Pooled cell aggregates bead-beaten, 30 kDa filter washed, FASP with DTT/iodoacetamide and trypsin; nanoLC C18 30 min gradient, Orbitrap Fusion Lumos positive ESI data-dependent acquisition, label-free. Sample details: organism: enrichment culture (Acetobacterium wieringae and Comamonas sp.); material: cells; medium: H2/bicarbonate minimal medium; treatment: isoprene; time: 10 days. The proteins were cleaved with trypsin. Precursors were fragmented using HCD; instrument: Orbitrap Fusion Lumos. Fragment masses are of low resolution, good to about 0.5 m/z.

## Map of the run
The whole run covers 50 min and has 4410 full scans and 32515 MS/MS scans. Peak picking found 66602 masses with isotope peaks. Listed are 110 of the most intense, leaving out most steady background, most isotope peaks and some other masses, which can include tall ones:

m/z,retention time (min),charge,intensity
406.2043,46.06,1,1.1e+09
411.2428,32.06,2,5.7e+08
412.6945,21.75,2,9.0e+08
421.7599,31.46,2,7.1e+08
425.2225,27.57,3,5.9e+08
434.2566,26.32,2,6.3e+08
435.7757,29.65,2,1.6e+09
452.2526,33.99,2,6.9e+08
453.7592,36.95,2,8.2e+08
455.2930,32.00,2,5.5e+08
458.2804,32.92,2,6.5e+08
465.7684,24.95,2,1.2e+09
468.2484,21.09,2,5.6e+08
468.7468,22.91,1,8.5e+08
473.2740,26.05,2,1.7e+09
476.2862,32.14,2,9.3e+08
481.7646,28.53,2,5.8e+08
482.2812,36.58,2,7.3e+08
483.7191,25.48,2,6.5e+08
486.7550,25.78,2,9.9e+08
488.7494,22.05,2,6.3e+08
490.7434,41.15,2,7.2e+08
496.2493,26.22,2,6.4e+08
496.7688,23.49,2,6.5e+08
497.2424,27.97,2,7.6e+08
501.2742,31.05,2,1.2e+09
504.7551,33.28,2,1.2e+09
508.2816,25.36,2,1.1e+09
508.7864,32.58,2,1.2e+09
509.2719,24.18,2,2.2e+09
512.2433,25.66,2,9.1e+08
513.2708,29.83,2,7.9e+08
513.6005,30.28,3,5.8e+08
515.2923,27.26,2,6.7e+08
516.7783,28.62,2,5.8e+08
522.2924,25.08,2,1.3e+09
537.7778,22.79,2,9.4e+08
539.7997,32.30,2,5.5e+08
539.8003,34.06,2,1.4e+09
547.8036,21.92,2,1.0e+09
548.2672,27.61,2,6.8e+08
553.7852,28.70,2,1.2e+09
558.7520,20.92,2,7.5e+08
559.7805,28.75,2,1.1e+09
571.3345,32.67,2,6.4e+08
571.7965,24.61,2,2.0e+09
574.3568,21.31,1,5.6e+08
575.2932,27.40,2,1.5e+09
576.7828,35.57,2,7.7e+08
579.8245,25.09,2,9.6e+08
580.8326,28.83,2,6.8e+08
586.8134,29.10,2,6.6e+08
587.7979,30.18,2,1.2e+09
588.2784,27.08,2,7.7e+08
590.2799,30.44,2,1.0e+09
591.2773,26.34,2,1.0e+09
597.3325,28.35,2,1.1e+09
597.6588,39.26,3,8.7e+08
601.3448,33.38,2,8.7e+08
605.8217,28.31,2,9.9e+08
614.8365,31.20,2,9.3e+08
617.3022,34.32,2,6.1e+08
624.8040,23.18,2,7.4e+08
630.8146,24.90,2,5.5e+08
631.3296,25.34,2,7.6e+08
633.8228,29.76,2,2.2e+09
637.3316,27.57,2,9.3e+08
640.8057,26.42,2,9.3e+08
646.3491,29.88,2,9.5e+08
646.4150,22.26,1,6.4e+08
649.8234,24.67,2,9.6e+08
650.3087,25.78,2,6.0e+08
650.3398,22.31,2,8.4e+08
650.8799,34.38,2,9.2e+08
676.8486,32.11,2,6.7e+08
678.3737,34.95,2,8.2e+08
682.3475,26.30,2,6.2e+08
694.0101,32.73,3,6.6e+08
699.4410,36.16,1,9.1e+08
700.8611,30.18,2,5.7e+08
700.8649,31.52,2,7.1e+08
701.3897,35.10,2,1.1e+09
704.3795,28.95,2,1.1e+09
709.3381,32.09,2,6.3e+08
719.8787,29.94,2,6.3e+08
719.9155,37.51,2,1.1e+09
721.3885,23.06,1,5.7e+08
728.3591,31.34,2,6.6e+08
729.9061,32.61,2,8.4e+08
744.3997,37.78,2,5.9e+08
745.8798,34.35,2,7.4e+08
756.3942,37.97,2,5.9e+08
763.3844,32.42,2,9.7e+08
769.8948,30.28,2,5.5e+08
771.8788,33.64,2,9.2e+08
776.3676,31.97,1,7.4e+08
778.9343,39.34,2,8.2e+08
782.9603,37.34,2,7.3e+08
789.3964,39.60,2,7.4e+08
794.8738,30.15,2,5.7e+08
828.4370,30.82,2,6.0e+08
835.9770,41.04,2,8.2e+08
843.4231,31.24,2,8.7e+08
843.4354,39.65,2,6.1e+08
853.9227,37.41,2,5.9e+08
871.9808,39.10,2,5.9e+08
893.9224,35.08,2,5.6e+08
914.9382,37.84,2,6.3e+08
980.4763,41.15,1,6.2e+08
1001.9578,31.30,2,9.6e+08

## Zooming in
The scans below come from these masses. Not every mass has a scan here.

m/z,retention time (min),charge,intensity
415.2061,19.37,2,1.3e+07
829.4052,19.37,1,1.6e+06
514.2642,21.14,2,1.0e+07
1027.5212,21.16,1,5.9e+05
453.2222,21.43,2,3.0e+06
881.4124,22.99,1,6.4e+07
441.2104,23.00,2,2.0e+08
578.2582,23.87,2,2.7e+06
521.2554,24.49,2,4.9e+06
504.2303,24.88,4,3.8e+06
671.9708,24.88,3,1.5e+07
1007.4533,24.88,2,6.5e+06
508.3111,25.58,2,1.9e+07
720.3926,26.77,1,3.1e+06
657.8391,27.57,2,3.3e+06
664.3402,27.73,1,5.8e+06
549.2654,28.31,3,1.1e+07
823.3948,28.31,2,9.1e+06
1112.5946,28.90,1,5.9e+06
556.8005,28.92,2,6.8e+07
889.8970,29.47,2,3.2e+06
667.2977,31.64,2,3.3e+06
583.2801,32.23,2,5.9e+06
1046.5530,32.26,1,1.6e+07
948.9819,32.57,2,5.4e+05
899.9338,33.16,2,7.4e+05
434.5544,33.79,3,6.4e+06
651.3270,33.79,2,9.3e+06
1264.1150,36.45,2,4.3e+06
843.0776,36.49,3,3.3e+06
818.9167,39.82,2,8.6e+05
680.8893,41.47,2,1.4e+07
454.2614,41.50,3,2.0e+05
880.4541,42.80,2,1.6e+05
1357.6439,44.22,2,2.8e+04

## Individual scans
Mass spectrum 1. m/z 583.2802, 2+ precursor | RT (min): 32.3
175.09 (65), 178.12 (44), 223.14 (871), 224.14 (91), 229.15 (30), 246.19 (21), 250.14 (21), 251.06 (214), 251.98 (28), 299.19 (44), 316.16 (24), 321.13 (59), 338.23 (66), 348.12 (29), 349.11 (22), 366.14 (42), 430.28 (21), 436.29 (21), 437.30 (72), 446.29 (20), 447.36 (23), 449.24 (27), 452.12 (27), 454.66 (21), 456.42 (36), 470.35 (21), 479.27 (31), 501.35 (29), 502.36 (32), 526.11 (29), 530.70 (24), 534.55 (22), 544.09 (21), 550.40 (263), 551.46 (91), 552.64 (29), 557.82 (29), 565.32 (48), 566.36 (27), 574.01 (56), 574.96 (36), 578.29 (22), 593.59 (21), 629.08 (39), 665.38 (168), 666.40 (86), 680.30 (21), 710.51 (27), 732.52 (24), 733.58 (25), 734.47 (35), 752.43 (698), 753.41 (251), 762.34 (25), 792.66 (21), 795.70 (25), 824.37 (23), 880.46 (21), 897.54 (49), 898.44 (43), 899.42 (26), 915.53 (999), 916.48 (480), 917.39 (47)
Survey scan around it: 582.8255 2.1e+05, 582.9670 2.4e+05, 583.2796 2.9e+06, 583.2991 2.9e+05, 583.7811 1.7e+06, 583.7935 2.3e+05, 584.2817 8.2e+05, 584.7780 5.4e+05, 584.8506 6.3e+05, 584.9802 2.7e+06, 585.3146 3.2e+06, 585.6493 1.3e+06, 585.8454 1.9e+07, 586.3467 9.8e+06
Peptide call: SYYSDLVYR
Confidence in the match: confident, 99%
Fragment assignments: 175.09 [y1]; 223.14 [a2]; 251.06 [b2]; 338.23 [y2]; 437.30 [y3]; 501.35 [b4]; 550.40 [y4]; 551.46 [y4 iso1]; 665.38 [y5]; 666.40 [y5 iso1]; 734.47 [y6-H2O]; 752.43 [y6]; 753.41 [y6 iso1]; 897.54 [y7-H2O]; 915.53 [y7]; 916.48 [y7 iso1]

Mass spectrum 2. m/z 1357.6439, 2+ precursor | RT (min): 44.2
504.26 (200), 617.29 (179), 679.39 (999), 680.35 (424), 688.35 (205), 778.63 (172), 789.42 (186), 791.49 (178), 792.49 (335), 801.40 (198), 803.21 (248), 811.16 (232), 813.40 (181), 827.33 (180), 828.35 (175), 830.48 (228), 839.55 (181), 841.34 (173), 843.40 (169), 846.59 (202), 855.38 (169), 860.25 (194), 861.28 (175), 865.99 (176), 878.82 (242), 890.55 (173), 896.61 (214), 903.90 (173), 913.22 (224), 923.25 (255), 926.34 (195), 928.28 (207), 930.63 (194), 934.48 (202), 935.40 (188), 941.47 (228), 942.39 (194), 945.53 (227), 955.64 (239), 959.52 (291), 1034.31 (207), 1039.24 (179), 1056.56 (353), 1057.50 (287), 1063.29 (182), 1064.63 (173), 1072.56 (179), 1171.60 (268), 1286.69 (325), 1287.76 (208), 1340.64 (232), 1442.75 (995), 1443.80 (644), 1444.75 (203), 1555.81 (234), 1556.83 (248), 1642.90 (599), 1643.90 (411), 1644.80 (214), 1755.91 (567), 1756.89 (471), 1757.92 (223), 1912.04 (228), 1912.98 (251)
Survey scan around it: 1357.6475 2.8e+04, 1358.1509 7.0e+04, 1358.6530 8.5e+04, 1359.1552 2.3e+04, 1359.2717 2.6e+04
Peptide call: TSEDALADGVLSIGVDDTYLPMEFR
Confidence in the match: confident, 99%
Fragment assignments: 504.26 [b5]; 617.29 [b6]; 679.39 [y5]; 680.35 [y5 iso1]; 688.35 [b7]; 778.63 [y13^2+]; 792.49 [y6]; 928.28 [y16^2+]; 941.47 [b10-H2O]; 955.64 [y7]; 959.52 [b10]; 1056.56 [y8]; 1057.50 [y8 iso1]; 1072.56 [b11]; 1171.60 [y9]; 1286.69 [y10]; 1287.76 [y10 iso1]; 1442.75 [y12]; 1443.80 [y12 iso1]; 1555.81 [y13]; 1556.83 [y13 iso1]; 1642.90 [y14]; 1643.90 [y14 iso1]; 1755.91 [y15]; 1756.89 [y15 iso1]; 1912.04 [y17]; 1912.98 [y17 iso1]

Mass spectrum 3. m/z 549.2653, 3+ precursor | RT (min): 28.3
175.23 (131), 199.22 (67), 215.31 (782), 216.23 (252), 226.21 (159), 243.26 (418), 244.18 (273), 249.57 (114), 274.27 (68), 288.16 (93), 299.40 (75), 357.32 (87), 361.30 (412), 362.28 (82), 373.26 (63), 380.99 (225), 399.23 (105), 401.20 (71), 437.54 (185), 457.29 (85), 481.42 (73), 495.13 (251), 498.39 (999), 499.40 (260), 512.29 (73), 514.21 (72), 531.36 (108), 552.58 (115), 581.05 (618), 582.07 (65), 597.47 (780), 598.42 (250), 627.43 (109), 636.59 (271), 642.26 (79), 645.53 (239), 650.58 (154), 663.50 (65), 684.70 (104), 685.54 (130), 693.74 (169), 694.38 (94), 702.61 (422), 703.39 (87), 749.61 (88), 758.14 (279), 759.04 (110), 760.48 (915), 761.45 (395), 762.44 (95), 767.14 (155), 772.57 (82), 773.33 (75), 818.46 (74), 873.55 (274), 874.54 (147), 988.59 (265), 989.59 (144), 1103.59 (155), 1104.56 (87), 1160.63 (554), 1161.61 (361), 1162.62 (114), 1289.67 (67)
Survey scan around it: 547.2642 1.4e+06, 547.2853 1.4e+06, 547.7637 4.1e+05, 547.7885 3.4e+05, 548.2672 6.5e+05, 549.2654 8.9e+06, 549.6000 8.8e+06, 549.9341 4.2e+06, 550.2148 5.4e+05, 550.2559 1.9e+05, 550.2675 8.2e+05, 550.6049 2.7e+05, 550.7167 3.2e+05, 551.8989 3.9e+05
Peptide call: LENEGDDLYVHSVR
Confidence in the match: confident, 99%
Fragment assignments: 175.23 [y1]; 215.31 [a2]; 243.26 [b2]; 274.27 [y2]; 299.40 [y5^2+]; 357.32 [b3]; 361.30 [y3]; 362.28 [y3 iso1]; 380.99 [y6^2+]; 437.54 [y7^2+]; 481.42 [y4-NH3]; 495.13 [y8^2+]; 498.39 [y4]; 499.40 [y4 iso1]; 552.58 [y9^2+]; 581.05 [y10^2+]; 597.47 [y5]; 598.42 [y5 iso1]; 636.59 [y11-H2O^2+]; 645.53 [y11^2+]; 702.61 [y12^2+]; 758.14 [y13-H2O^2+]; 760.48 [y6]; 761.45 [y6 iso1]; 767.14 [y13^2+]; 873.55 [y7]; 874.54 [y7 iso1]; 988.59 [y8]; 989.59 [y8 iso1]; 1103.59 [y9]; 1104.56 [y9 iso1]; 1160.63 [y10]; 1161.61 [y10 iso1]; 1289.67 [y11]

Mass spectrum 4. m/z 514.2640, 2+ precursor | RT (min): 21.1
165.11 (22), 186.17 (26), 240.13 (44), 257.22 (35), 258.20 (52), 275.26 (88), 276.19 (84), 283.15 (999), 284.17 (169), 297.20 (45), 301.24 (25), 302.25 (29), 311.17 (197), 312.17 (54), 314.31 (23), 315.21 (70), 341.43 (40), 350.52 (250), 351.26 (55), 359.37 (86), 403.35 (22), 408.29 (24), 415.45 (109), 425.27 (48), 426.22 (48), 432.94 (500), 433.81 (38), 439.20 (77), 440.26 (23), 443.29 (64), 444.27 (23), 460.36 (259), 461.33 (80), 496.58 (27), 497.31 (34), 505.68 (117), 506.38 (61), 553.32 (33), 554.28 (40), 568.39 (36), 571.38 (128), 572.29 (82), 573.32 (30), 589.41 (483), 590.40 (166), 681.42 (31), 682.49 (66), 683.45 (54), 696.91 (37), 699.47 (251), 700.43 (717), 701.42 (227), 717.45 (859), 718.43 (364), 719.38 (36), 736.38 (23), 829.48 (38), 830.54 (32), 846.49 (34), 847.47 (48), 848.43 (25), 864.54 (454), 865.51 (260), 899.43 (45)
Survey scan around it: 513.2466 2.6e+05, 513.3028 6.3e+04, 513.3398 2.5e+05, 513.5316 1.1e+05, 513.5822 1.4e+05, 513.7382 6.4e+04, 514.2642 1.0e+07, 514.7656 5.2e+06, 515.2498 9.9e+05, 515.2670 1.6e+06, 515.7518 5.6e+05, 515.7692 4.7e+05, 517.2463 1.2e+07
Peptide call: YFQEGQKK
Confidence in the match: confident, 99%
Fragment assignments: 257.22 [y2-H2O]; 258.20 [y2-NH3]; 275.26 [y2]; 283.15 [a2]; 311.17 [b2]; 359.37 [y6^2+]; 403.35 [y3]; 432.94 [y7^2+]; 439.20 [b3]; 440.26 [b3 iso1]; 443.29 [y4-NH3]; 444.27 [y4-NH3 iso1]; 460.36 [y4]; 461.33 [y4 iso1]; 568.39 [b4]; 571.38 [y5-H2O]; 589.41 [y5]; 590.40 [y5 iso1]; 699.47 [y6-H2O]; 700.43 [y6-NH3]; 701.42 [y6-NH3 iso1]; 717.45 [y6]; 718.43 [y6 iso1]; 736.38 [b6-NH3]; 846.49 [y7-H2O]; 847.47 [y7-NH3]; 848.43 [y7-NH3 iso1]; 864.54 [y7]; 865.51 [y7 iso1]

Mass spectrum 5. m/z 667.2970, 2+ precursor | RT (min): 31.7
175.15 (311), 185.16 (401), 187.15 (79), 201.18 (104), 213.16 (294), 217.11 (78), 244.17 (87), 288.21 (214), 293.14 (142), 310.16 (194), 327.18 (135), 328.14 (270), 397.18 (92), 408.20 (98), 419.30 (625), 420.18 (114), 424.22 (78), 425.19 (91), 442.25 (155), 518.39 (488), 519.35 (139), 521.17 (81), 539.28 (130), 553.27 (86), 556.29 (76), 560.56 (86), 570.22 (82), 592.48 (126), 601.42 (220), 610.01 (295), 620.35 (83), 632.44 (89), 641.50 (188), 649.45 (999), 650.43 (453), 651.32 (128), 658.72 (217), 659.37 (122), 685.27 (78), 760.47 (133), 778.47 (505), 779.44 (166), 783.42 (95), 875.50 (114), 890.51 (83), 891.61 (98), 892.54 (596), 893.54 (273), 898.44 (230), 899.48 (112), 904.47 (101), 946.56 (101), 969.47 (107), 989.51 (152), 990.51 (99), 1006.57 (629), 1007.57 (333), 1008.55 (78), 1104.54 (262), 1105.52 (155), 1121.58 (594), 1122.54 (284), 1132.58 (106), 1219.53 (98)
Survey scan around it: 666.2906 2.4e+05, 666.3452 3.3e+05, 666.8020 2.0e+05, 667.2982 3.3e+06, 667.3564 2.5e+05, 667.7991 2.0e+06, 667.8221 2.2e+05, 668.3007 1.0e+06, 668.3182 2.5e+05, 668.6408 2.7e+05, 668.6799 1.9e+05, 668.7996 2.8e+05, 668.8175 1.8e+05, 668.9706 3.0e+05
Peptide call: DPDNNEMVMIR
Confidence in the match: confident, 99%
Fragment assignments: 175.15 [y1]; 185.16 [a2]; 213.16 [b2]; 288.21 [y2]; 310.16 [b3-H2O]; 328.14 [b3]; 419.30 [y3]; 420.18 [y3 iso1]; 424.22 [b4-H2O]; 425.19 [b4-NH3]; 442.25 [b4]; 518.39 [y4]; 519.35 [y4 iso1]; 539.28 [b5-NH3]; 556.29 [b5]; 610.01 [y10^2+]; 632.44 [y5-NH3]; 649.45 [y5]; 650.43 [y5 iso1]; 685.27 [b6]; 760.47 [y6-H2O]; 778.47 [y6]; 779.44 [y6 iso1]; 875.50 [y7-NH3]; 892.54 [y7]; 893.54 [y7 iso1]; 898.44 [b8-NH3]; 899.48 [b8-NH3 iso1]; 989.51 [y8-NH3]; 990.51 [y8-NH3 iso1]; 1006.57 [y8]; 1007.57 [y8 iso1]; 1104.54 [y9-NH3]; 1105.52 [y9-NH3 iso1]; 1121.58 [y9]; 1122.54 [y9 iso1]

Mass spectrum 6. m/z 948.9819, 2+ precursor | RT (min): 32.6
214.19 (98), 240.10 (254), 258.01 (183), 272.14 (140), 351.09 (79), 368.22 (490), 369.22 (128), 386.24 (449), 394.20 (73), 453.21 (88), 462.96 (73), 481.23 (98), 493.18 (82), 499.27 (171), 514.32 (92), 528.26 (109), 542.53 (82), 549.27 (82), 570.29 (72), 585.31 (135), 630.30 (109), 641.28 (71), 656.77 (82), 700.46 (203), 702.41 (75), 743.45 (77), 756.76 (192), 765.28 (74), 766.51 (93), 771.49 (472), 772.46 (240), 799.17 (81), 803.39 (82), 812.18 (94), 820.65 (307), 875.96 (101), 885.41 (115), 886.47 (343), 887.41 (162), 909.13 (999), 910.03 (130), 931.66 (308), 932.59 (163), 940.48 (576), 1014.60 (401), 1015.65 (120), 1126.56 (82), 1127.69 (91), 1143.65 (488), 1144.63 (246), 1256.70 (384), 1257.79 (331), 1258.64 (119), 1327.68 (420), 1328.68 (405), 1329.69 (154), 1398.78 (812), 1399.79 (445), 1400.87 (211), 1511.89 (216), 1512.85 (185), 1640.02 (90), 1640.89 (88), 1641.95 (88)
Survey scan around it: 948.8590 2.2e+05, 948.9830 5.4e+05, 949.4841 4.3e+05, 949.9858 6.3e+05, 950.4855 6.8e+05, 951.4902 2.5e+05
Peptide call: EQQIAALEKDWAQNPR
Confidence in the match: confident, 99%
Fragment assignments: 240.10 [b2-H2O]; 272.14 [y2]; 368.22 [b3-H2O or y3-H2O]; 386.24 [y3 or b3]; 481.23 [b4-H2O]; 499.27 [b4]; 514.32 [y4]; 570.29 [b5]; 585.31 [y5]; 641.28 [b6]; 756.76 [y13^2+ or b13^2+]; 771.49 [y6]; 772.46 [y6 iso1]; 820.65 [y14^2+]; 886.47 [y7]; 887.41 [y7 iso1]; 1014.60 [y8]; 1015.65 [y8 iso1]; 1126.56 [b10 or y9-NH3]; 1143.65 [y9]; 1144.63 [y9 iso1]; 1256.70 [y10]; 1257.79 [y10 iso1]; 1327.68 [y11]; 1328.68 [y11 iso1]; 1398.78 [y12]; 1399.79 [y12 iso1]; 1511.89 [y13]; 1512.85 [y13 iso1]; 1640.02 [y14]; 1640.89 [y14 iso1]

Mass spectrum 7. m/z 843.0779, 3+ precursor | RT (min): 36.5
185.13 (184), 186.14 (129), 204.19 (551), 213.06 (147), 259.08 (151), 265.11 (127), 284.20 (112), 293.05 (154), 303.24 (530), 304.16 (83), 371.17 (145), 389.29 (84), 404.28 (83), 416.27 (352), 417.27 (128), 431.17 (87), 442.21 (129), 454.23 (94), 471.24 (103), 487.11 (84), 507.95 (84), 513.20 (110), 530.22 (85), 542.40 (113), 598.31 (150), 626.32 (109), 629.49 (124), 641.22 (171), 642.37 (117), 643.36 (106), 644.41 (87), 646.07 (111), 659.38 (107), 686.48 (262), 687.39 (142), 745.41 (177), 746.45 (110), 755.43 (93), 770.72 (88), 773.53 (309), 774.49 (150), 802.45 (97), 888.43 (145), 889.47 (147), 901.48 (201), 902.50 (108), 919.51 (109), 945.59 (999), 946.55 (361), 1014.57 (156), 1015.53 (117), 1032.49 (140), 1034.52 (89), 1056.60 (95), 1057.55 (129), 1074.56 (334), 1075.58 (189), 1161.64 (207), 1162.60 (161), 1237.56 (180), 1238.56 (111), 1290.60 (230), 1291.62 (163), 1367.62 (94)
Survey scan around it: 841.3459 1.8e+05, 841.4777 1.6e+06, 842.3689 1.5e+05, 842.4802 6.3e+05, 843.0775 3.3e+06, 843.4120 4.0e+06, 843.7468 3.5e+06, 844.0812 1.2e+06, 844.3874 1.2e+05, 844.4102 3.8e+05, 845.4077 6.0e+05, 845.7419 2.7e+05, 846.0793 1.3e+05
Peptide call: VLAGEQFSSLEEYEGDSGNVIVGK
Confidence in the match: confident, 99%
Fragment assignments: 185.13 [a2]; 204.19 [y2]; 213.06 [b2]; 284.20 [b3]; 303.24 [y3]; 416.27 [y4]; 417.27 [y4 iso1]; 598.31 [b6]; 629.49 [y6]; 646.07 [b12^2+]; 686.48 [y7]; 687.39 [y7 iso1]; 745.41 [b7]; 746.45 [b7 iso1]; 755.43 [y8-H2O]; 773.53 [y8]; 774.49 [y8 iso1]; 888.43 [y9]; 901.48 [b9-H2O]; 902.50 [b9-H2O iso1]; 919.51 [b9]; 945.59 [y10]; 946.55 [y10 iso1]; 1014.57 [b10-H2O]; 1032.49 [b10]; 1056.60 [b20^2+ or y11-H2O]; 1057.55 [y11-NH3]; 1074.56 [y11]; 1075.58 [y11 iso1]; 1161.64 [b11]; 1237.56 [y12]; 1238.56 [y12 iso1]; 1290.60 [b12]; 1291.62 [b12 iso1]

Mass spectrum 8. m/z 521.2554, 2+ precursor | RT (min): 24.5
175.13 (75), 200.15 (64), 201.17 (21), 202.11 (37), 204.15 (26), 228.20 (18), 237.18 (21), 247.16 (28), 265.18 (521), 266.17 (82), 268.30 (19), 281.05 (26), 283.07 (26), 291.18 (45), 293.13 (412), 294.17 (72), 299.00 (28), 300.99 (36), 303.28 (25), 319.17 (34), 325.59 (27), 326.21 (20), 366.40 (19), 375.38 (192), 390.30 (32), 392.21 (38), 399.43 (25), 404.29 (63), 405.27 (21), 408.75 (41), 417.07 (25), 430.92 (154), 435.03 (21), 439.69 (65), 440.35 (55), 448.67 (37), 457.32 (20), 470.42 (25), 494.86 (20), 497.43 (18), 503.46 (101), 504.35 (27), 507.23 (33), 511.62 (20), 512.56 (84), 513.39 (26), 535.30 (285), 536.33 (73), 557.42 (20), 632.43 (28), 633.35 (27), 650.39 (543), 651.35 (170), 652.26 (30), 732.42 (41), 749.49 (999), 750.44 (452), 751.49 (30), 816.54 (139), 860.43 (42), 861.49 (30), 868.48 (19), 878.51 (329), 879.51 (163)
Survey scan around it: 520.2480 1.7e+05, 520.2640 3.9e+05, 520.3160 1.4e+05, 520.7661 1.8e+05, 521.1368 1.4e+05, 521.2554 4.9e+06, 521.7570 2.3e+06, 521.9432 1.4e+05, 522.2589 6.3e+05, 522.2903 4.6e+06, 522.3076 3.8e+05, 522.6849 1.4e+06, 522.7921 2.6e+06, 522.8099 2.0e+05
Peptide call: YEVDMTKR
Confidence in the match: confident, 99%
Fragment assignments: 175.13 [y1]; 265.18 [a2]; 293.13 [b2]; 303.28 [y2]; 375.38 [y6^2+]; 392.21 [b3]; 404.29 [y3]; 405.27 [y3 iso1]; 430.92 [y7-H2O^2+]; 507.23 [b4]; 512.56 [precursor-H2O^2+]; 535.30 [y4]; 536.33 [y4 iso1]; 632.43 [y5-H2O]; 650.39 [y5]; 651.35 [y5 iso1]; 732.42 [y6-NH3]; 749.49 [y6]; 750.44 [y6 iso1]; 860.43 [y7-H2O]; 878.51 [y7]; 879.51 [y7 iso1]

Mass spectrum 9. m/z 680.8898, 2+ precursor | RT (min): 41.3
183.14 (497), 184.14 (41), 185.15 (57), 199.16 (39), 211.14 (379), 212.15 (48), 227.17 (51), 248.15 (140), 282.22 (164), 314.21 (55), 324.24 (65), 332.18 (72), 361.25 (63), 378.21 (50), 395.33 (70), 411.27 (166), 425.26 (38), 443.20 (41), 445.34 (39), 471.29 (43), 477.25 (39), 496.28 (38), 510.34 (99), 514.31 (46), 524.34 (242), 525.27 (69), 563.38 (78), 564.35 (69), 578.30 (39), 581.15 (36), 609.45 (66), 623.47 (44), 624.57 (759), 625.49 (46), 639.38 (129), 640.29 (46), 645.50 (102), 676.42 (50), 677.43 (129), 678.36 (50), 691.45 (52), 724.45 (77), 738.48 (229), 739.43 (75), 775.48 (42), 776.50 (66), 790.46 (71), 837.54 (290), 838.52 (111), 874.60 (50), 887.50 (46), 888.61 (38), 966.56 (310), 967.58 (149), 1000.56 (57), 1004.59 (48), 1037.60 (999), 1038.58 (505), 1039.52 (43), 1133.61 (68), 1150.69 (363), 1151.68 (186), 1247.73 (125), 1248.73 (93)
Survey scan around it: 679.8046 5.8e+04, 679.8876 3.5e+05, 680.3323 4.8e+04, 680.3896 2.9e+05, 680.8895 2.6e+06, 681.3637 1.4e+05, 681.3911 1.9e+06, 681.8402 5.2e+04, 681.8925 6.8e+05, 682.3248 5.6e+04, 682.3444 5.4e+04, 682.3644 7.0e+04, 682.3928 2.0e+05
Peptide call: IPIAEVVDYITK
Confidence in the match: confident, 99%
Fragment assignments: 183.14 [a2]; 211.14 [b2]; 248.15 [y2]; 324.24 [b3]; 361.25 [y3]; 395.33 [b4]; 496.28 [a5]; 510.34 [y9-H2O^2+]; 524.34 [y4 or b5]; 623.47 [b6]; 624.57 [y11^2+]; 639.38 [y5]; 640.29 [y5 iso1]; 738.48 [y6]; 739.43 [y6 iso1]; 837.54 [y7 or b8]; 966.56 [y8]; 967.58 [y8 iso1]; 1000.56 [b9]; 1037.60 [y9]; 1038.58 [y9 iso1]; 1133.61 [y10-NH3]; 1150.69 [y10]; 1151.68 [y10 iso1]; 1247.73 [y11]; 1248.73 [y11 iso1]

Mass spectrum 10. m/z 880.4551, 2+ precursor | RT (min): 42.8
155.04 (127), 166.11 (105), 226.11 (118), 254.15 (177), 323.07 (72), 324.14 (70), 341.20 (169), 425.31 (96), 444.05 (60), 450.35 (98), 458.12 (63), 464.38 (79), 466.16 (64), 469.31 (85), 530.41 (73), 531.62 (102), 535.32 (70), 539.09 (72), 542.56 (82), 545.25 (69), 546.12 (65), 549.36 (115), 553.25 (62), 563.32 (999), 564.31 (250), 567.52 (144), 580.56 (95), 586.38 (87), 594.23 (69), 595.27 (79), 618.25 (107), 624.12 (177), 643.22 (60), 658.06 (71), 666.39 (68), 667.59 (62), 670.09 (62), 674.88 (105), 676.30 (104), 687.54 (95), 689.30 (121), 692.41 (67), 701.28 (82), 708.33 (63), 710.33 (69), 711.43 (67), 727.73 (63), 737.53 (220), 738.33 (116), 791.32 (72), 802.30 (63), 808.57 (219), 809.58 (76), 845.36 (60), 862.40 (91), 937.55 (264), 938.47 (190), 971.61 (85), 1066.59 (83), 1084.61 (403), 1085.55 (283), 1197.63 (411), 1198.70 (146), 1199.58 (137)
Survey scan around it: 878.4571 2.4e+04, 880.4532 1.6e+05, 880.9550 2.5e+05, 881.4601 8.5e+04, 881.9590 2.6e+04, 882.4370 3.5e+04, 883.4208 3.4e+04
Peptide call: AHASTVGIAEFLPGVSGF
Confidence in the match: confident, 99%
Fragment assignments: 166.11 [y1]; 450.35 [b5-H2O]; 466.16 [y5]; 469.31 [b10^2+]; 545.25 [y6-H2O]; 549.36 [b6-H2O]; 563.32 [y6]; 564.31 [y6 iso1]; 567.52 [b6]; 624.12 [b7]; 676.30 [y7]; 737.53 [b8]; 808.57 [b9]; 809.58 [b9 iso1]; 937.55 [b10]; 938.47 [b10 iso1]; 1066.59 [b11-H2O]; 1084.61 [b11]; 1085.55 [b11 iso1]; 1197.63 [b12]; 1198.70 [b12 iso1]

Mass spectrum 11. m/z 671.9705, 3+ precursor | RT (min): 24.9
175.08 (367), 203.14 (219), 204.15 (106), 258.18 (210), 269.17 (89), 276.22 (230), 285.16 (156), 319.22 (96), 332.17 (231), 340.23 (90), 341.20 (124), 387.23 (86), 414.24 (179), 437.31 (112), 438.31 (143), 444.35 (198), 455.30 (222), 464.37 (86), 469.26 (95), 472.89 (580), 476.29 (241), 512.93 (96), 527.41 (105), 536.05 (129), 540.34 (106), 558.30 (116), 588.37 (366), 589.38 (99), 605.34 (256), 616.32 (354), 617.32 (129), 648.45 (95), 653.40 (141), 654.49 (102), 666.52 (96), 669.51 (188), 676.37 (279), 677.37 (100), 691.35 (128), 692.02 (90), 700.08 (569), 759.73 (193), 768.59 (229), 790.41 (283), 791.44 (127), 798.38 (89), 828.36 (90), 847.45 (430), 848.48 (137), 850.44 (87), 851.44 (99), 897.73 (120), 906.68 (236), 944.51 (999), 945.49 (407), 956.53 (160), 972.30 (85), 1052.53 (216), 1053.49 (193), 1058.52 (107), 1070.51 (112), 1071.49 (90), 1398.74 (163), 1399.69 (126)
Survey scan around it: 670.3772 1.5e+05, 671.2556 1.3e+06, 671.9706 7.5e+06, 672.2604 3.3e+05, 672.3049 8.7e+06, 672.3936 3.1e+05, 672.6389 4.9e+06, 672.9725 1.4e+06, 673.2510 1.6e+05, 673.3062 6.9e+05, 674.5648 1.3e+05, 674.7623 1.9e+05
Peptide call: AMEFHPDKNPGNAEAEEK
Confidence in the match: confident, 99%
Fragment assignments: 175.08 [a2]; 203.14 [b2]; 258.18 [y2-H2O]; 276.22 [y2]; 332.17 [b3]; 387.23 [y3-H2O]; 472.89 [y9^2+]; 476.29 [y4]; 536.05 [b9^2+]; 588.37 [y5-NH3 or a5]; 605.34 [y5]; 616.32 [b5]; 617.32 [b5 iso1]; 648.45 [y17^3+]; 676.37 [y6]; 677.37 [y6 iso1]; 700.08 [y13^2+]; 768.59 [y14^2+]; 790.41 [y7]; 791.44 [y7 iso1]; 828.36 [b7]; 847.45 [y8]; 848.48 [y8 iso1]; 906.68 [y16^2+]; 944.51 [y9]; 945.49 [y9 iso1]; 956.53 [b8]; 972.30 [y17^2+]; 1052.53 [b9-H2O]; 1058.52 [y10]; 1070.51 [b9]; 1071.49 [b9 iso1]; 1398.74 [y13]; 1399.69 [y13 iso1]

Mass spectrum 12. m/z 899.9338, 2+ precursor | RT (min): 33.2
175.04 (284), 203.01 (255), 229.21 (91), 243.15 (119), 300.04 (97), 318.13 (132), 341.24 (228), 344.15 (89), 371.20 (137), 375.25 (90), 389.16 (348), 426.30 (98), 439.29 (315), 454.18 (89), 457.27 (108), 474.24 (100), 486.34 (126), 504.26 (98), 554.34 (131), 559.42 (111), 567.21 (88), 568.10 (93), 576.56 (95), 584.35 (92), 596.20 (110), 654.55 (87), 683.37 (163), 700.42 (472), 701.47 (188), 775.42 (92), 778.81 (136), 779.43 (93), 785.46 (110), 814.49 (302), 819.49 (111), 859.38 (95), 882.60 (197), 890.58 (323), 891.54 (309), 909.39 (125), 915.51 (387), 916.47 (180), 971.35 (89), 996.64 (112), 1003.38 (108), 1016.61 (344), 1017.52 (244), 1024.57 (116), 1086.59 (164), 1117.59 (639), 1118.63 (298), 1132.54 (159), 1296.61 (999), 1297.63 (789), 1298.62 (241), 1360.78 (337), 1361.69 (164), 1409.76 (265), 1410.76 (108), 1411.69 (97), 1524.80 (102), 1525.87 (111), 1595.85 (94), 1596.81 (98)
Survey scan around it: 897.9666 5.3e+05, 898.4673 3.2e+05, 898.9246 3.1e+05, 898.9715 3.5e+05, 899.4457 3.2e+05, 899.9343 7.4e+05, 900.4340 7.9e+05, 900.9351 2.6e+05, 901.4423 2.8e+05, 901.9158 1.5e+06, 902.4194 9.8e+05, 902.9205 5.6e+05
Peptide call: IEFNRDDIELDYTR
Confidence in the match: confident, 99%
Fragment assignments: 175.04 [y1]; 243.15 [b2]; 439.29 [y3]; 486.34 [b4-H2O]; 504.26 [b4]; 554.34 [y4]; 775.42 [b6]; 890.58 [b7]; 909.39 [y7]; 1003.38 [b8]; 1024.57 [y8]; 1132.54 [b9]; 1360.78 [b11]; 1361.69 [b11 iso1]; 1409.76 [y11]; 1410.76 [y11 iso1]

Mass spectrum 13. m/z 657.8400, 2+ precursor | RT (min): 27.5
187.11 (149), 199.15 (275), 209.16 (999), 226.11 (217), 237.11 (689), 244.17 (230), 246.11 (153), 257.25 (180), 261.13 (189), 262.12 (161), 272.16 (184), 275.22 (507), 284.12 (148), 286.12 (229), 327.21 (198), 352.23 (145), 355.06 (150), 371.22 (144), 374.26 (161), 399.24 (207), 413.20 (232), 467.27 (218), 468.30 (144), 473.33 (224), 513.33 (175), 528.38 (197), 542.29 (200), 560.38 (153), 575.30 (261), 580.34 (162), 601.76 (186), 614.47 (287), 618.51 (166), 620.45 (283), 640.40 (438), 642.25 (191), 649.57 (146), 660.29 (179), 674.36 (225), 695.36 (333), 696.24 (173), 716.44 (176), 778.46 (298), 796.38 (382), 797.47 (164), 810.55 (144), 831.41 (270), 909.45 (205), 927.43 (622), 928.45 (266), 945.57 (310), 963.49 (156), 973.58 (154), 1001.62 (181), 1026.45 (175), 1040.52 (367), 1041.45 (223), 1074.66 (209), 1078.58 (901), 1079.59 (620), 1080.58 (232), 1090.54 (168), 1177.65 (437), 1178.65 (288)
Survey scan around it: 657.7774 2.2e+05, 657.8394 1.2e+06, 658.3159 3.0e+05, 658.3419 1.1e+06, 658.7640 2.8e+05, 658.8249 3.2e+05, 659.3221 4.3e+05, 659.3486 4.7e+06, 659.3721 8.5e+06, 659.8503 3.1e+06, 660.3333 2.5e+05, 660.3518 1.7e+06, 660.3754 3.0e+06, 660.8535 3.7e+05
Peptide call: HVDDLDTMIKK
Confidence in the match: confident, 99%
Fragment assignments: 209.16 [a2]; 237.11 [b2]; 257.25 [y2-H2O]; 275.22 [y2]; 352.23 [b3]; 467.27 [b4]; 580.34 [b5]; 620.45 [y5]; 695.36 [b6]; 696.24 [b6 iso1]; 778.46 [b7-H2O]; 796.38 [b7]; 797.47 [b7 iso1]; 909.45 [b8-H2O]; 927.43 [b8]; 928.45 [b8 iso1]; 963.49 [y8]; 1040.52 [b9]; 1041.45 [b9 iso1]; 1078.58 [y9]; 1079.59 [y9 iso1]; 1177.65 [y10]; 1178.65 [y10 iso1]

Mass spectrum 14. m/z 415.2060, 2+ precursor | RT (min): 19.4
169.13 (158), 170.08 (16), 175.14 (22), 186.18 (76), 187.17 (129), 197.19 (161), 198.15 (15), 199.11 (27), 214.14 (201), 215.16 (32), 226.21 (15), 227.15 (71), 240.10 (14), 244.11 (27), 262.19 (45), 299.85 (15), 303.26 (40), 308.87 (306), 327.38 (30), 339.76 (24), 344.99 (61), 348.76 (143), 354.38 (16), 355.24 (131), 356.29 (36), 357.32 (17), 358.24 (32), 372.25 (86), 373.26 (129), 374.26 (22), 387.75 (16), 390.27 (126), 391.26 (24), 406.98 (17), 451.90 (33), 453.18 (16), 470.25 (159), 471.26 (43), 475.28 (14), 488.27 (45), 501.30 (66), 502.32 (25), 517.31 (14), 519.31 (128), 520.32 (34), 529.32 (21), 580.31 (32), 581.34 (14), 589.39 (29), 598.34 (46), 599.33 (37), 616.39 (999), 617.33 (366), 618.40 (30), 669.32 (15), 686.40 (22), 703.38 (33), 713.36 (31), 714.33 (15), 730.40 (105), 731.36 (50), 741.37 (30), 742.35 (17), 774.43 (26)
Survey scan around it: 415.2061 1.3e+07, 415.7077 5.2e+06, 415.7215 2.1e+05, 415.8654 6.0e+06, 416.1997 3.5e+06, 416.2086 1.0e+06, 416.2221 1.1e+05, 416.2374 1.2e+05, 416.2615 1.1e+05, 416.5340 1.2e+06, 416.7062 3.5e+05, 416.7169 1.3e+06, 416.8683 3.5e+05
Peptide call: VNPEQDK
Confidence in the match: probable, 95%
Fragment assignments: 186.18 [a2]; 197.19 [b2-NH3]; 214.14 [b2]; 244.11 [y2-H2O]; 262.19 [y2]; 308.87 [y5^2+]; 372.25 [y3-H2O]; 373.26 [y3-NH3]; 374.26 [y3-NH3 iso1]; 390.27 [y3]; 391.26 [y3 iso1]; 501.30 [y4-H2O]; 519.31 [y4]; 520.32 [y4 iso1]; 598.34 [y5-H2O]; 616.39 [y5]; 617.33 [y5 iso1]; 713.36 [y6-NH3]; 714.33 [y6-NH3 iso1]; 730.40 [y6]; 731.36 [y6 iso1]

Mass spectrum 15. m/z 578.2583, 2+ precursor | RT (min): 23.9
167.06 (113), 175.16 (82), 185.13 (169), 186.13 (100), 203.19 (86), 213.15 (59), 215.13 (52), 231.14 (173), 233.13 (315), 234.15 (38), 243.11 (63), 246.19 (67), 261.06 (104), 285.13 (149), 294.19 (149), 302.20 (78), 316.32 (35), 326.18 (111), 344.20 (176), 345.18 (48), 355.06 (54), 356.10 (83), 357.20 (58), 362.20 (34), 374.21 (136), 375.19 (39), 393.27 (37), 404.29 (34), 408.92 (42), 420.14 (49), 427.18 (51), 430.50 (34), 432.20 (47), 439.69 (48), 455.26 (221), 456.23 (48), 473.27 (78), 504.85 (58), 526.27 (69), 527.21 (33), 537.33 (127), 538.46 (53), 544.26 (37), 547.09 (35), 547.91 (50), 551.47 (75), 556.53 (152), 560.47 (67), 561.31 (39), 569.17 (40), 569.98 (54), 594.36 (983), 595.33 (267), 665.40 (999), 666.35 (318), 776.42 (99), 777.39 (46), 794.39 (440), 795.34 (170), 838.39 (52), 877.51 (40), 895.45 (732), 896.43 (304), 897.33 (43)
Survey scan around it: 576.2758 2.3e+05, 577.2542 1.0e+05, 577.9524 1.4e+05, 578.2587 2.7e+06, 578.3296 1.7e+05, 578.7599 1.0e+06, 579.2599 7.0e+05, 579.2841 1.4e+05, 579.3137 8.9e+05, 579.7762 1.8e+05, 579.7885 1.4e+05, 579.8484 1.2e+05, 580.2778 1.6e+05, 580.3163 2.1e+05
Peptide call: EMTEAGYQAR
Confidence in the match: confident, 99%
Fragment assignments: 175.16 [y1]; 233.13 [a2]; 243.11 [b2-H2O]; 246.19 [y2]; 261.06 [b2]; 344.20 [b3-H2O]; 362.20 [b3]; 374.21 [y3]; 375.19 [y3 iso1]; 473.27 [b4-H2O]; 537.33 [y4]; 538.46 [y4 iso1]; 544.26 [b5-H2O]; 594.36 [y5]; 595.33 [y5 iso1]; 665.40 [y6]; 666.35 [y6 iso1]; 776.42 [y7-H2O]; 794.39 [y7]; 795.34 [y7 iso1]; 877.51 [y8-H2O]; 895.45 [y8]; 896.43 [y8 iso1]

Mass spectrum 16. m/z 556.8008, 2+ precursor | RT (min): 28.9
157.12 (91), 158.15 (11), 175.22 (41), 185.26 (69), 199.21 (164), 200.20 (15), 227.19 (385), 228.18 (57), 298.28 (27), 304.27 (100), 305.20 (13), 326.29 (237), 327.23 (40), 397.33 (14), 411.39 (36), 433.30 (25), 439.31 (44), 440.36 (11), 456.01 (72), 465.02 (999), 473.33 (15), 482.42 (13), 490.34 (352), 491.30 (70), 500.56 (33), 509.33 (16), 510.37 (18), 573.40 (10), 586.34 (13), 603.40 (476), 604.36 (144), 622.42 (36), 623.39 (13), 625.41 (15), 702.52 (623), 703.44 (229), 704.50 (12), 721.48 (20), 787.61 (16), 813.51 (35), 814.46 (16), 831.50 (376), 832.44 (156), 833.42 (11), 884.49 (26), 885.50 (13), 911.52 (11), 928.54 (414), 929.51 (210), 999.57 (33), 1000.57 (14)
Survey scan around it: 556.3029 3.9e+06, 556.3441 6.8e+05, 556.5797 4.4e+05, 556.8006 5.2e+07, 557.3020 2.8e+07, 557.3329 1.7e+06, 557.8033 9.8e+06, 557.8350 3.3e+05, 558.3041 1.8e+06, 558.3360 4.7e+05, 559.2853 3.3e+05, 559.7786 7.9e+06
Peptide call: LAPEVIGEER
Confidence in the match: confident, 99%
Fragment assignments: 157.12 [y1-H2O or a2]; 175.22 [y1]; 185.26 [b2]; 304.27 [y2]; 411.39 [b4]; 433.30 [y3]; 456.01 [y8-H2O^2+]; 465.02 [y8^2+]; 490.34 [y4]; 491.30 [y4 iso1]; 500.56 [y9^2+]; 510.37 [b5]; 603.40 [y5]; 604.36 [y5 iso1]; 702.52 [y6]; 703.44 [y6 iso1]; 813.51 [y7-H2O]; 831.50 [y7]; 832.44 [y7 iso1]; 928.54 [y8]; 929.51 [y8 iso1]; 999.57 [y9]; 1000.57 [y9 iso1]

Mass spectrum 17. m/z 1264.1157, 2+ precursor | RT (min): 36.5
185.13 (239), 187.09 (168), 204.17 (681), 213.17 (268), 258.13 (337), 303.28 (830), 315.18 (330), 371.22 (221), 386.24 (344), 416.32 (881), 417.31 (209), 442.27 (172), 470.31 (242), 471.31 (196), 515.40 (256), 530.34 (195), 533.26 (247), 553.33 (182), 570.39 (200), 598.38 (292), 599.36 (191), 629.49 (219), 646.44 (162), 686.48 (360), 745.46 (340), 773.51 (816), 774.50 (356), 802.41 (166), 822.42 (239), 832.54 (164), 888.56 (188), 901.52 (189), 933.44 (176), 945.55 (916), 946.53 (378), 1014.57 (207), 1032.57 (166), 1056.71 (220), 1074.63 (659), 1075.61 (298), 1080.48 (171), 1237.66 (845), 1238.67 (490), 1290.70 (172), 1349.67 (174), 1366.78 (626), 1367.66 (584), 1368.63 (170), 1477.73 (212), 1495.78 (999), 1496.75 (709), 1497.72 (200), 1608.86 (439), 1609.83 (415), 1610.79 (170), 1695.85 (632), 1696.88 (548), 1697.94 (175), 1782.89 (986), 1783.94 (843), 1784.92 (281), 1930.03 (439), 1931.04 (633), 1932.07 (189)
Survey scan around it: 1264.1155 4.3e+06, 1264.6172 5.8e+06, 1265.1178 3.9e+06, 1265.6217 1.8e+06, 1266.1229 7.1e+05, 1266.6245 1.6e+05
Same neutral mass as scan 7, in a different charge state and at about the same time. Recurring here: scan 7's y4, y6, y7, y8, y9, y10, y11 and y12.
Peptide call: VLAGEQFSSLEEYEGDSGNVIVGK
Confidence in the match: confident, 99%
Fragment assignments: 185.13 [a2]; 187.09 [y2-NH3]; 204.17 [y2]; 213.17 [b2]; 303.28 [y3]; 416.32 [y4]; 417.31 [y4 iso1]; 442.27 [a5]; 470.31 [b5]; 515.40 [y5]; 570.39 [a6]; 598.38 [b6]; 629.49 [y6]; 686.48 [y7]; 745.46 [b7]; 773.51 [y8]; 774.50 [y8 iso1]; 832.54 [b8]; 888.56 [y9]; 901.52 [b9-H2O]; 945.55 [y10]; 946.53 [y10 iso1]; 1014.57 [b10-H2O]; 1032.57 [b10]; 1074.63 [y11]; 1075.61 [y11 iso1]; 1237.66 [y12]; 1238.67 [y12 iso1]; 1290.70 [b12]; 1349.67 [y13-NH3]; 1366.78 [y13]; 1367.66 [y13 iso1]; 1477.73 [y14-H2O]; 1495.78 [y14]; 1496.75 [y14 iso1]; 1608.86 [y15]; 1609.83 [y15 iso1]; 1695.85 [y16]; 1696.88 [y16 iso1]; 1782.89 [y17]; 1783.94 [y17 iso1]; 1930.03 [y18]; 1931.04 [y18 iso1]

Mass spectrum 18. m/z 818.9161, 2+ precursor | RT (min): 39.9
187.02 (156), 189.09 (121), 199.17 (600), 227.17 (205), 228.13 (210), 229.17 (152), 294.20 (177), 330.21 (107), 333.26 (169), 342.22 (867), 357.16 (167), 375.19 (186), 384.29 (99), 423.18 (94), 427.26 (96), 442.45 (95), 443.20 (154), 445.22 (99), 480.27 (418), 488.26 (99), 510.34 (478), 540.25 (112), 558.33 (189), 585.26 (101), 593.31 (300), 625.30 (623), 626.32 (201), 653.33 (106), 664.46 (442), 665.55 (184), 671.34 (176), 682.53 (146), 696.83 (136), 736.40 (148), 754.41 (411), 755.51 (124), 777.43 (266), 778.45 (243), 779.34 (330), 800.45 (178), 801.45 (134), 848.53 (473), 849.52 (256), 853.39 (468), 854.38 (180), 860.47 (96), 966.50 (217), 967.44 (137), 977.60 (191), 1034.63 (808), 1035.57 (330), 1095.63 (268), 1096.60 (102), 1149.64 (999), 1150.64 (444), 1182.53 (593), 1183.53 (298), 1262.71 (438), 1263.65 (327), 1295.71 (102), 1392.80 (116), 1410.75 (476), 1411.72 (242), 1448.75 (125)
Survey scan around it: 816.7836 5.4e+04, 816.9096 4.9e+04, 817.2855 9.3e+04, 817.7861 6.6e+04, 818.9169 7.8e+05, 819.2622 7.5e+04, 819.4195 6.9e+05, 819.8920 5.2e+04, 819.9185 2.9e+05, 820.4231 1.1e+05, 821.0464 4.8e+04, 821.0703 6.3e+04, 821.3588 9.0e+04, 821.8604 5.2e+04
Peptide call: STGELDGEALAIFTGR
Confidence in the match: confident, 99%
Fragment assignments: 189.09 [b2]; 228.13 [b3-H2O]; 333.26 [y3]; 357.16 [b4-H2O]; 375.19 [b4]; 480.27 [y4]; 488.26 [b5]; 585.26 [b6-H2O]; 593.31 [y5]; 664.46 [y6]; 665.55 [y6 iso1]; 777.43 [y7]; 848.53 [y8]; 849.52 [y8 iso1]; 860.47 [b9]; 977.60 [y9]; 1034.63 [y10]; 1035.57 [y10 iso1]; 1149.64 [y11]; 1150.64 [y11 iso1]; 1262.71 [y12]; 1263.65 [y12 iso1]; 1448.75 [y14]

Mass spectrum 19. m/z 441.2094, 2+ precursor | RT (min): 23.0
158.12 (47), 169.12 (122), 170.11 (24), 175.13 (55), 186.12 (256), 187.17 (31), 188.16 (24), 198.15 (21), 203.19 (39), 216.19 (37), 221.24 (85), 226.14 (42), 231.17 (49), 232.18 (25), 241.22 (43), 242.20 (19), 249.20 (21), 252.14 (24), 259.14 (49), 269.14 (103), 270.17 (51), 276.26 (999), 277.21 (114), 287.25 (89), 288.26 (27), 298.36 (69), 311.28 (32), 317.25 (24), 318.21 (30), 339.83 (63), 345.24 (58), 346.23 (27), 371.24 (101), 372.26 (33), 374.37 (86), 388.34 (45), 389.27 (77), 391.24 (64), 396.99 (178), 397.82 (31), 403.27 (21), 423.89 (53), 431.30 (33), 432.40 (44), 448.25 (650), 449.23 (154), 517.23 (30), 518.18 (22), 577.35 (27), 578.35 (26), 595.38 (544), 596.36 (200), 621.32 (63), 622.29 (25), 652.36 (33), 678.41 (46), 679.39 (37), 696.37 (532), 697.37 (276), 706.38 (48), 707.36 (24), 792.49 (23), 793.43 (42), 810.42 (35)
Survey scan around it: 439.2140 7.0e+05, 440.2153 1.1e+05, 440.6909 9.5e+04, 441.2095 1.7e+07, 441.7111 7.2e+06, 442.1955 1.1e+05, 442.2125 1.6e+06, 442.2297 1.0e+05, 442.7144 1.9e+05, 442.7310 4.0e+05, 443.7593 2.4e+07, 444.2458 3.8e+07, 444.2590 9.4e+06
Peptide call: ANTFGDTR
Confidence in the match: confident, 99%
Fragment assignments: 169.12 [b2-NH3]; 175.13 [y1]; 186.12 [b2]; 269.14 [b3-H2O]; 276.26 [y2]; 287.25 [b3]; 391.24 [y3]; 448.25 [y4]; 449.23 [y4 iso1]; 577.35 [y5-H2O]; 595.38 [y5]; 596.36 [y5 iso1]; 678.41 [y6-H2O]; 696.37 [y6]; 697.37 [y6 iso1]; 707.36 [b7]; 792.49 [y7-H2O]; 793.43 [y7-NH3]; 810.42 [y7]

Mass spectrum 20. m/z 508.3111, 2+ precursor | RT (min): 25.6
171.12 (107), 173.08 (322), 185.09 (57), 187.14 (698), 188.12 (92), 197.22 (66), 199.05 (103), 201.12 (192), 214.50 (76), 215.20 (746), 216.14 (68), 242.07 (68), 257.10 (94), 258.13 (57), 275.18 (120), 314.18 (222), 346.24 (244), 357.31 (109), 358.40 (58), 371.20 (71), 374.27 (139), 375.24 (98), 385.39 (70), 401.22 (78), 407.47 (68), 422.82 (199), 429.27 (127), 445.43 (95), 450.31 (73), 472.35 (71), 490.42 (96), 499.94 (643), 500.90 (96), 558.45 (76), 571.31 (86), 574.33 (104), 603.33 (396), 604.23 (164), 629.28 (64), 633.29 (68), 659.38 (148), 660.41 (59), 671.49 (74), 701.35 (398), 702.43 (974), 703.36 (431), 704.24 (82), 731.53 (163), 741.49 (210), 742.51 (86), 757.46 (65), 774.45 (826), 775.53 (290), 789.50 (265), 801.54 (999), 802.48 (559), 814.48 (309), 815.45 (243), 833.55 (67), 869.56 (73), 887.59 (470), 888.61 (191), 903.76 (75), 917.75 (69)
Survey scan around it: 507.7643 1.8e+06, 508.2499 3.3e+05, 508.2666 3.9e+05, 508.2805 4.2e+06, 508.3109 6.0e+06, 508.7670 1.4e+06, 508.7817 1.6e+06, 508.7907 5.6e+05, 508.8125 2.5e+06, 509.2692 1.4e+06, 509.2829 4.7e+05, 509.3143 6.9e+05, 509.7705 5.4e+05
Peptide call: KLDTLVAQK
Confidence in the match: confident, 99%
Fragment assignments: 242.07 [b2]; 257.10 [y2-H2O]; 275.18 [y2]; 346.24 [y3]; 357.31 [b3]; 445.43 [y4]; 558.45 [y5]; 571.31 [b5]; 659.38 [y6]; 660.41 [y6 iso1]; 741.49 [b7]; 742.51 [b7 iso1]; 757.46 [y7-NH3]; 774.45 [y7]; 775.53 [y7 iso1]; 887.59 [y8]; 888.61 [y8 iso1]

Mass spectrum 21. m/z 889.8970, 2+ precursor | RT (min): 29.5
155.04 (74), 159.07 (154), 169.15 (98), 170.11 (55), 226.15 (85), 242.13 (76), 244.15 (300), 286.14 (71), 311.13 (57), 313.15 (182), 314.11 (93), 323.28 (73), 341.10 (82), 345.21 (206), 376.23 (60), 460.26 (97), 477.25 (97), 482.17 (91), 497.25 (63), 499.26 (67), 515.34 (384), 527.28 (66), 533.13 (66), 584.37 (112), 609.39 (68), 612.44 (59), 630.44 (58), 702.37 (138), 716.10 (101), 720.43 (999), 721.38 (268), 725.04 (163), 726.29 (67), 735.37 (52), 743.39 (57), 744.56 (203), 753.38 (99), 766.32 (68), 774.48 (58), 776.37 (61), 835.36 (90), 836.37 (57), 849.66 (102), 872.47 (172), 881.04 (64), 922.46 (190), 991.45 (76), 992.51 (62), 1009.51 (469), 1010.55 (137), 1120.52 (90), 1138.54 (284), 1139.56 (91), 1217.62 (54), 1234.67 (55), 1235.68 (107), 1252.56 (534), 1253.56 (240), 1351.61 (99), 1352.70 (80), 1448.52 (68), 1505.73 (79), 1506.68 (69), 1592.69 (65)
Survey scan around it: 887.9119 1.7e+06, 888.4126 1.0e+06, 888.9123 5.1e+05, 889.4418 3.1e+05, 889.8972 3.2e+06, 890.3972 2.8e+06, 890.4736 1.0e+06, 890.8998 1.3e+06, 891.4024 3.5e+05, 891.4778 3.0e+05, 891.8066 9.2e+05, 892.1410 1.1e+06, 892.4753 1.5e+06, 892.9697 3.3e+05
Peptide call: WSGPVNESSDPYDTPK
Confidence in the match: confident, 99%
Fragment assignments: 226.15 [y2-H2O]; 244.15 [y2]; 313.15 [b3-H2O]; 345.21 [y3]; 460.26 [y4]; 499.26 [a5]; 527.28 [b5]; 702.37 [y6-H2O]; 716.10 [y13-H2O^2+]; 720.43 [y6]; 721.38 [y6 iso1]; 725.04 [y13^2+]; 744.56 [y14-H2O^2+]; 753.38 [b7-NH3]; 835.36 [y7]; 836.37 [y7 iso1]; 881.04 [precursor-H2O^2+]; 922.46 [y8]; 991.45 [y9-H2O]; 1009.51 [y9]; 1010.55 [y9 iso1]; 1120.52 [y10-H2O]; 1138.54 [y10]; 1139.56 [y10 iso1]; 1234.67 [y11-H2O]; 1252.56 [y11]; 1253.56 [y11 iso1]; 1351.61 [y12]; 1352.70 [y12 iso1]; 1505.73 [y14]; 1506.68 [y14 iso1]; 1592.69 [y15]

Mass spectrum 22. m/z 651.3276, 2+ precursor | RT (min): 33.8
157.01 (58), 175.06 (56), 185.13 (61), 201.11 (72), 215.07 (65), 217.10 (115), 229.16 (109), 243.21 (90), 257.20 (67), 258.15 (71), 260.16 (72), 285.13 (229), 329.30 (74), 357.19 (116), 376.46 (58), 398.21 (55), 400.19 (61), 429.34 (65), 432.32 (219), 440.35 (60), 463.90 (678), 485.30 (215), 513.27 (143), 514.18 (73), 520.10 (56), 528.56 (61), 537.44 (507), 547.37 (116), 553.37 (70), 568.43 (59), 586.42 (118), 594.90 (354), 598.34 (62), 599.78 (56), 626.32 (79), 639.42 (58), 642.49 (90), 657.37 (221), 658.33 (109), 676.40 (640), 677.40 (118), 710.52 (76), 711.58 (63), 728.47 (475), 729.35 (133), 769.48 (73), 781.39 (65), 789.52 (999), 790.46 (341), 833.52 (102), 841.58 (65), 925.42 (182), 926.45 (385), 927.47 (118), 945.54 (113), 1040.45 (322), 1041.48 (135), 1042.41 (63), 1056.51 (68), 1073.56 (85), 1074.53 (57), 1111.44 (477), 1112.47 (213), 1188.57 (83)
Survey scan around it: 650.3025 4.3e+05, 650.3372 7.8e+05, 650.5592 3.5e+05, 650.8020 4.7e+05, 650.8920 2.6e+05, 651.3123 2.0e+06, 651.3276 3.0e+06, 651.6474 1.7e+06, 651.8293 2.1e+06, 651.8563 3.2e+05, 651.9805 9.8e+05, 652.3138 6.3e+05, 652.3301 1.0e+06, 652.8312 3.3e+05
Peptide call: IDFHLEDSLGR
Confidence in the match: confident, 99%
Fragment assignments: 175.06 [y1]; 201.11 [a2]; 215.07 [y2-NH3]; 229.16 [b2]; 432.32 [y4]; 463.90 [y8^2+]; 485.30 [a4]; 513.27 [b4]; 537.44 [y9^2+]; 547.37 [y5]; 594.90 [y10^2+]; 598.34 [a5]; 626.32 [b5]; 642.49 [precursor-H2O^2+]; 676.40 [y6]; 677.40 [y6 iso1]; 789.52 [y7]; 790.46 [y7 iso1]; 926.45 [y8]; 927.47 [y8 iso1]; 1056.51 [y9-NH3]; 1073.56 [y9]; 1074.53 [y9 iso1]; 1188.57 [y10]

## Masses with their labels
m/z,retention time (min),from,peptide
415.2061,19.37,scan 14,VNPEQDK
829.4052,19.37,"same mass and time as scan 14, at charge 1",VNPEQDK
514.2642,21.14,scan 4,YFQEGQKK
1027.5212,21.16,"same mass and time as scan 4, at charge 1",YFQEGQKK
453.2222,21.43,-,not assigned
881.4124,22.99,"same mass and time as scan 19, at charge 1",ANTFGDTR
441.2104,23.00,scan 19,ANTFGDTR
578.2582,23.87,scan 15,EMTEAGYQAR
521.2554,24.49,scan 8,YEVDMTKR
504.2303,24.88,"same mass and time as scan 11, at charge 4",AMEFHPDKNPGNAEAEEK
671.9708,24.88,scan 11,AMEFHPDKNPGNAEAEEK
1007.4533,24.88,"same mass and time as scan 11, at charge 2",AMEFHPDKNPGNAEAEEK
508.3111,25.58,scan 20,KLDTLVAQK
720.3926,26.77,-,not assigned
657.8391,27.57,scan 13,HVDDLDTMIKK
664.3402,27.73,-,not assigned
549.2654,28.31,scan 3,LENEGDDLYVHSVR
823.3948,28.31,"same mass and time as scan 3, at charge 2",LENEGDDLYVHSVR
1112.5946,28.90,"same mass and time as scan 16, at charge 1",LAPEVIGEER
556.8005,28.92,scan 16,LAPEVIGEER
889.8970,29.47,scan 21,WSGPVNESSDPYDTPK
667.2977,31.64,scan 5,DPDNNEMVMIR
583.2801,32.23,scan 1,SYYSDLVYR
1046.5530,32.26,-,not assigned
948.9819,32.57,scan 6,EQQIAALEKDWAQNPR
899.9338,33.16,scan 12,IEFNRDDIELDYTR
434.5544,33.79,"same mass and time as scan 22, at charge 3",IDFHLEDSLGR
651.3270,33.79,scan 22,IDFHLEDSLGR
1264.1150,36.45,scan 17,VLAGEQFSSLEEYEGDSGNVIVGK
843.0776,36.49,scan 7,VLAGEQFSSLEEYEGDSGNVIVGK
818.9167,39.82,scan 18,STGELDGEALAIFTGR
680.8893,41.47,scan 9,IPIAEVVDYITK
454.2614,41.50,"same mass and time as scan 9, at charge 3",IPIAEVVDYITK
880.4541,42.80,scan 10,AHASTVGIAEFLPGVSGF
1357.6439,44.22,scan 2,TSEDALADGVLSIGVDDTYLPMEFR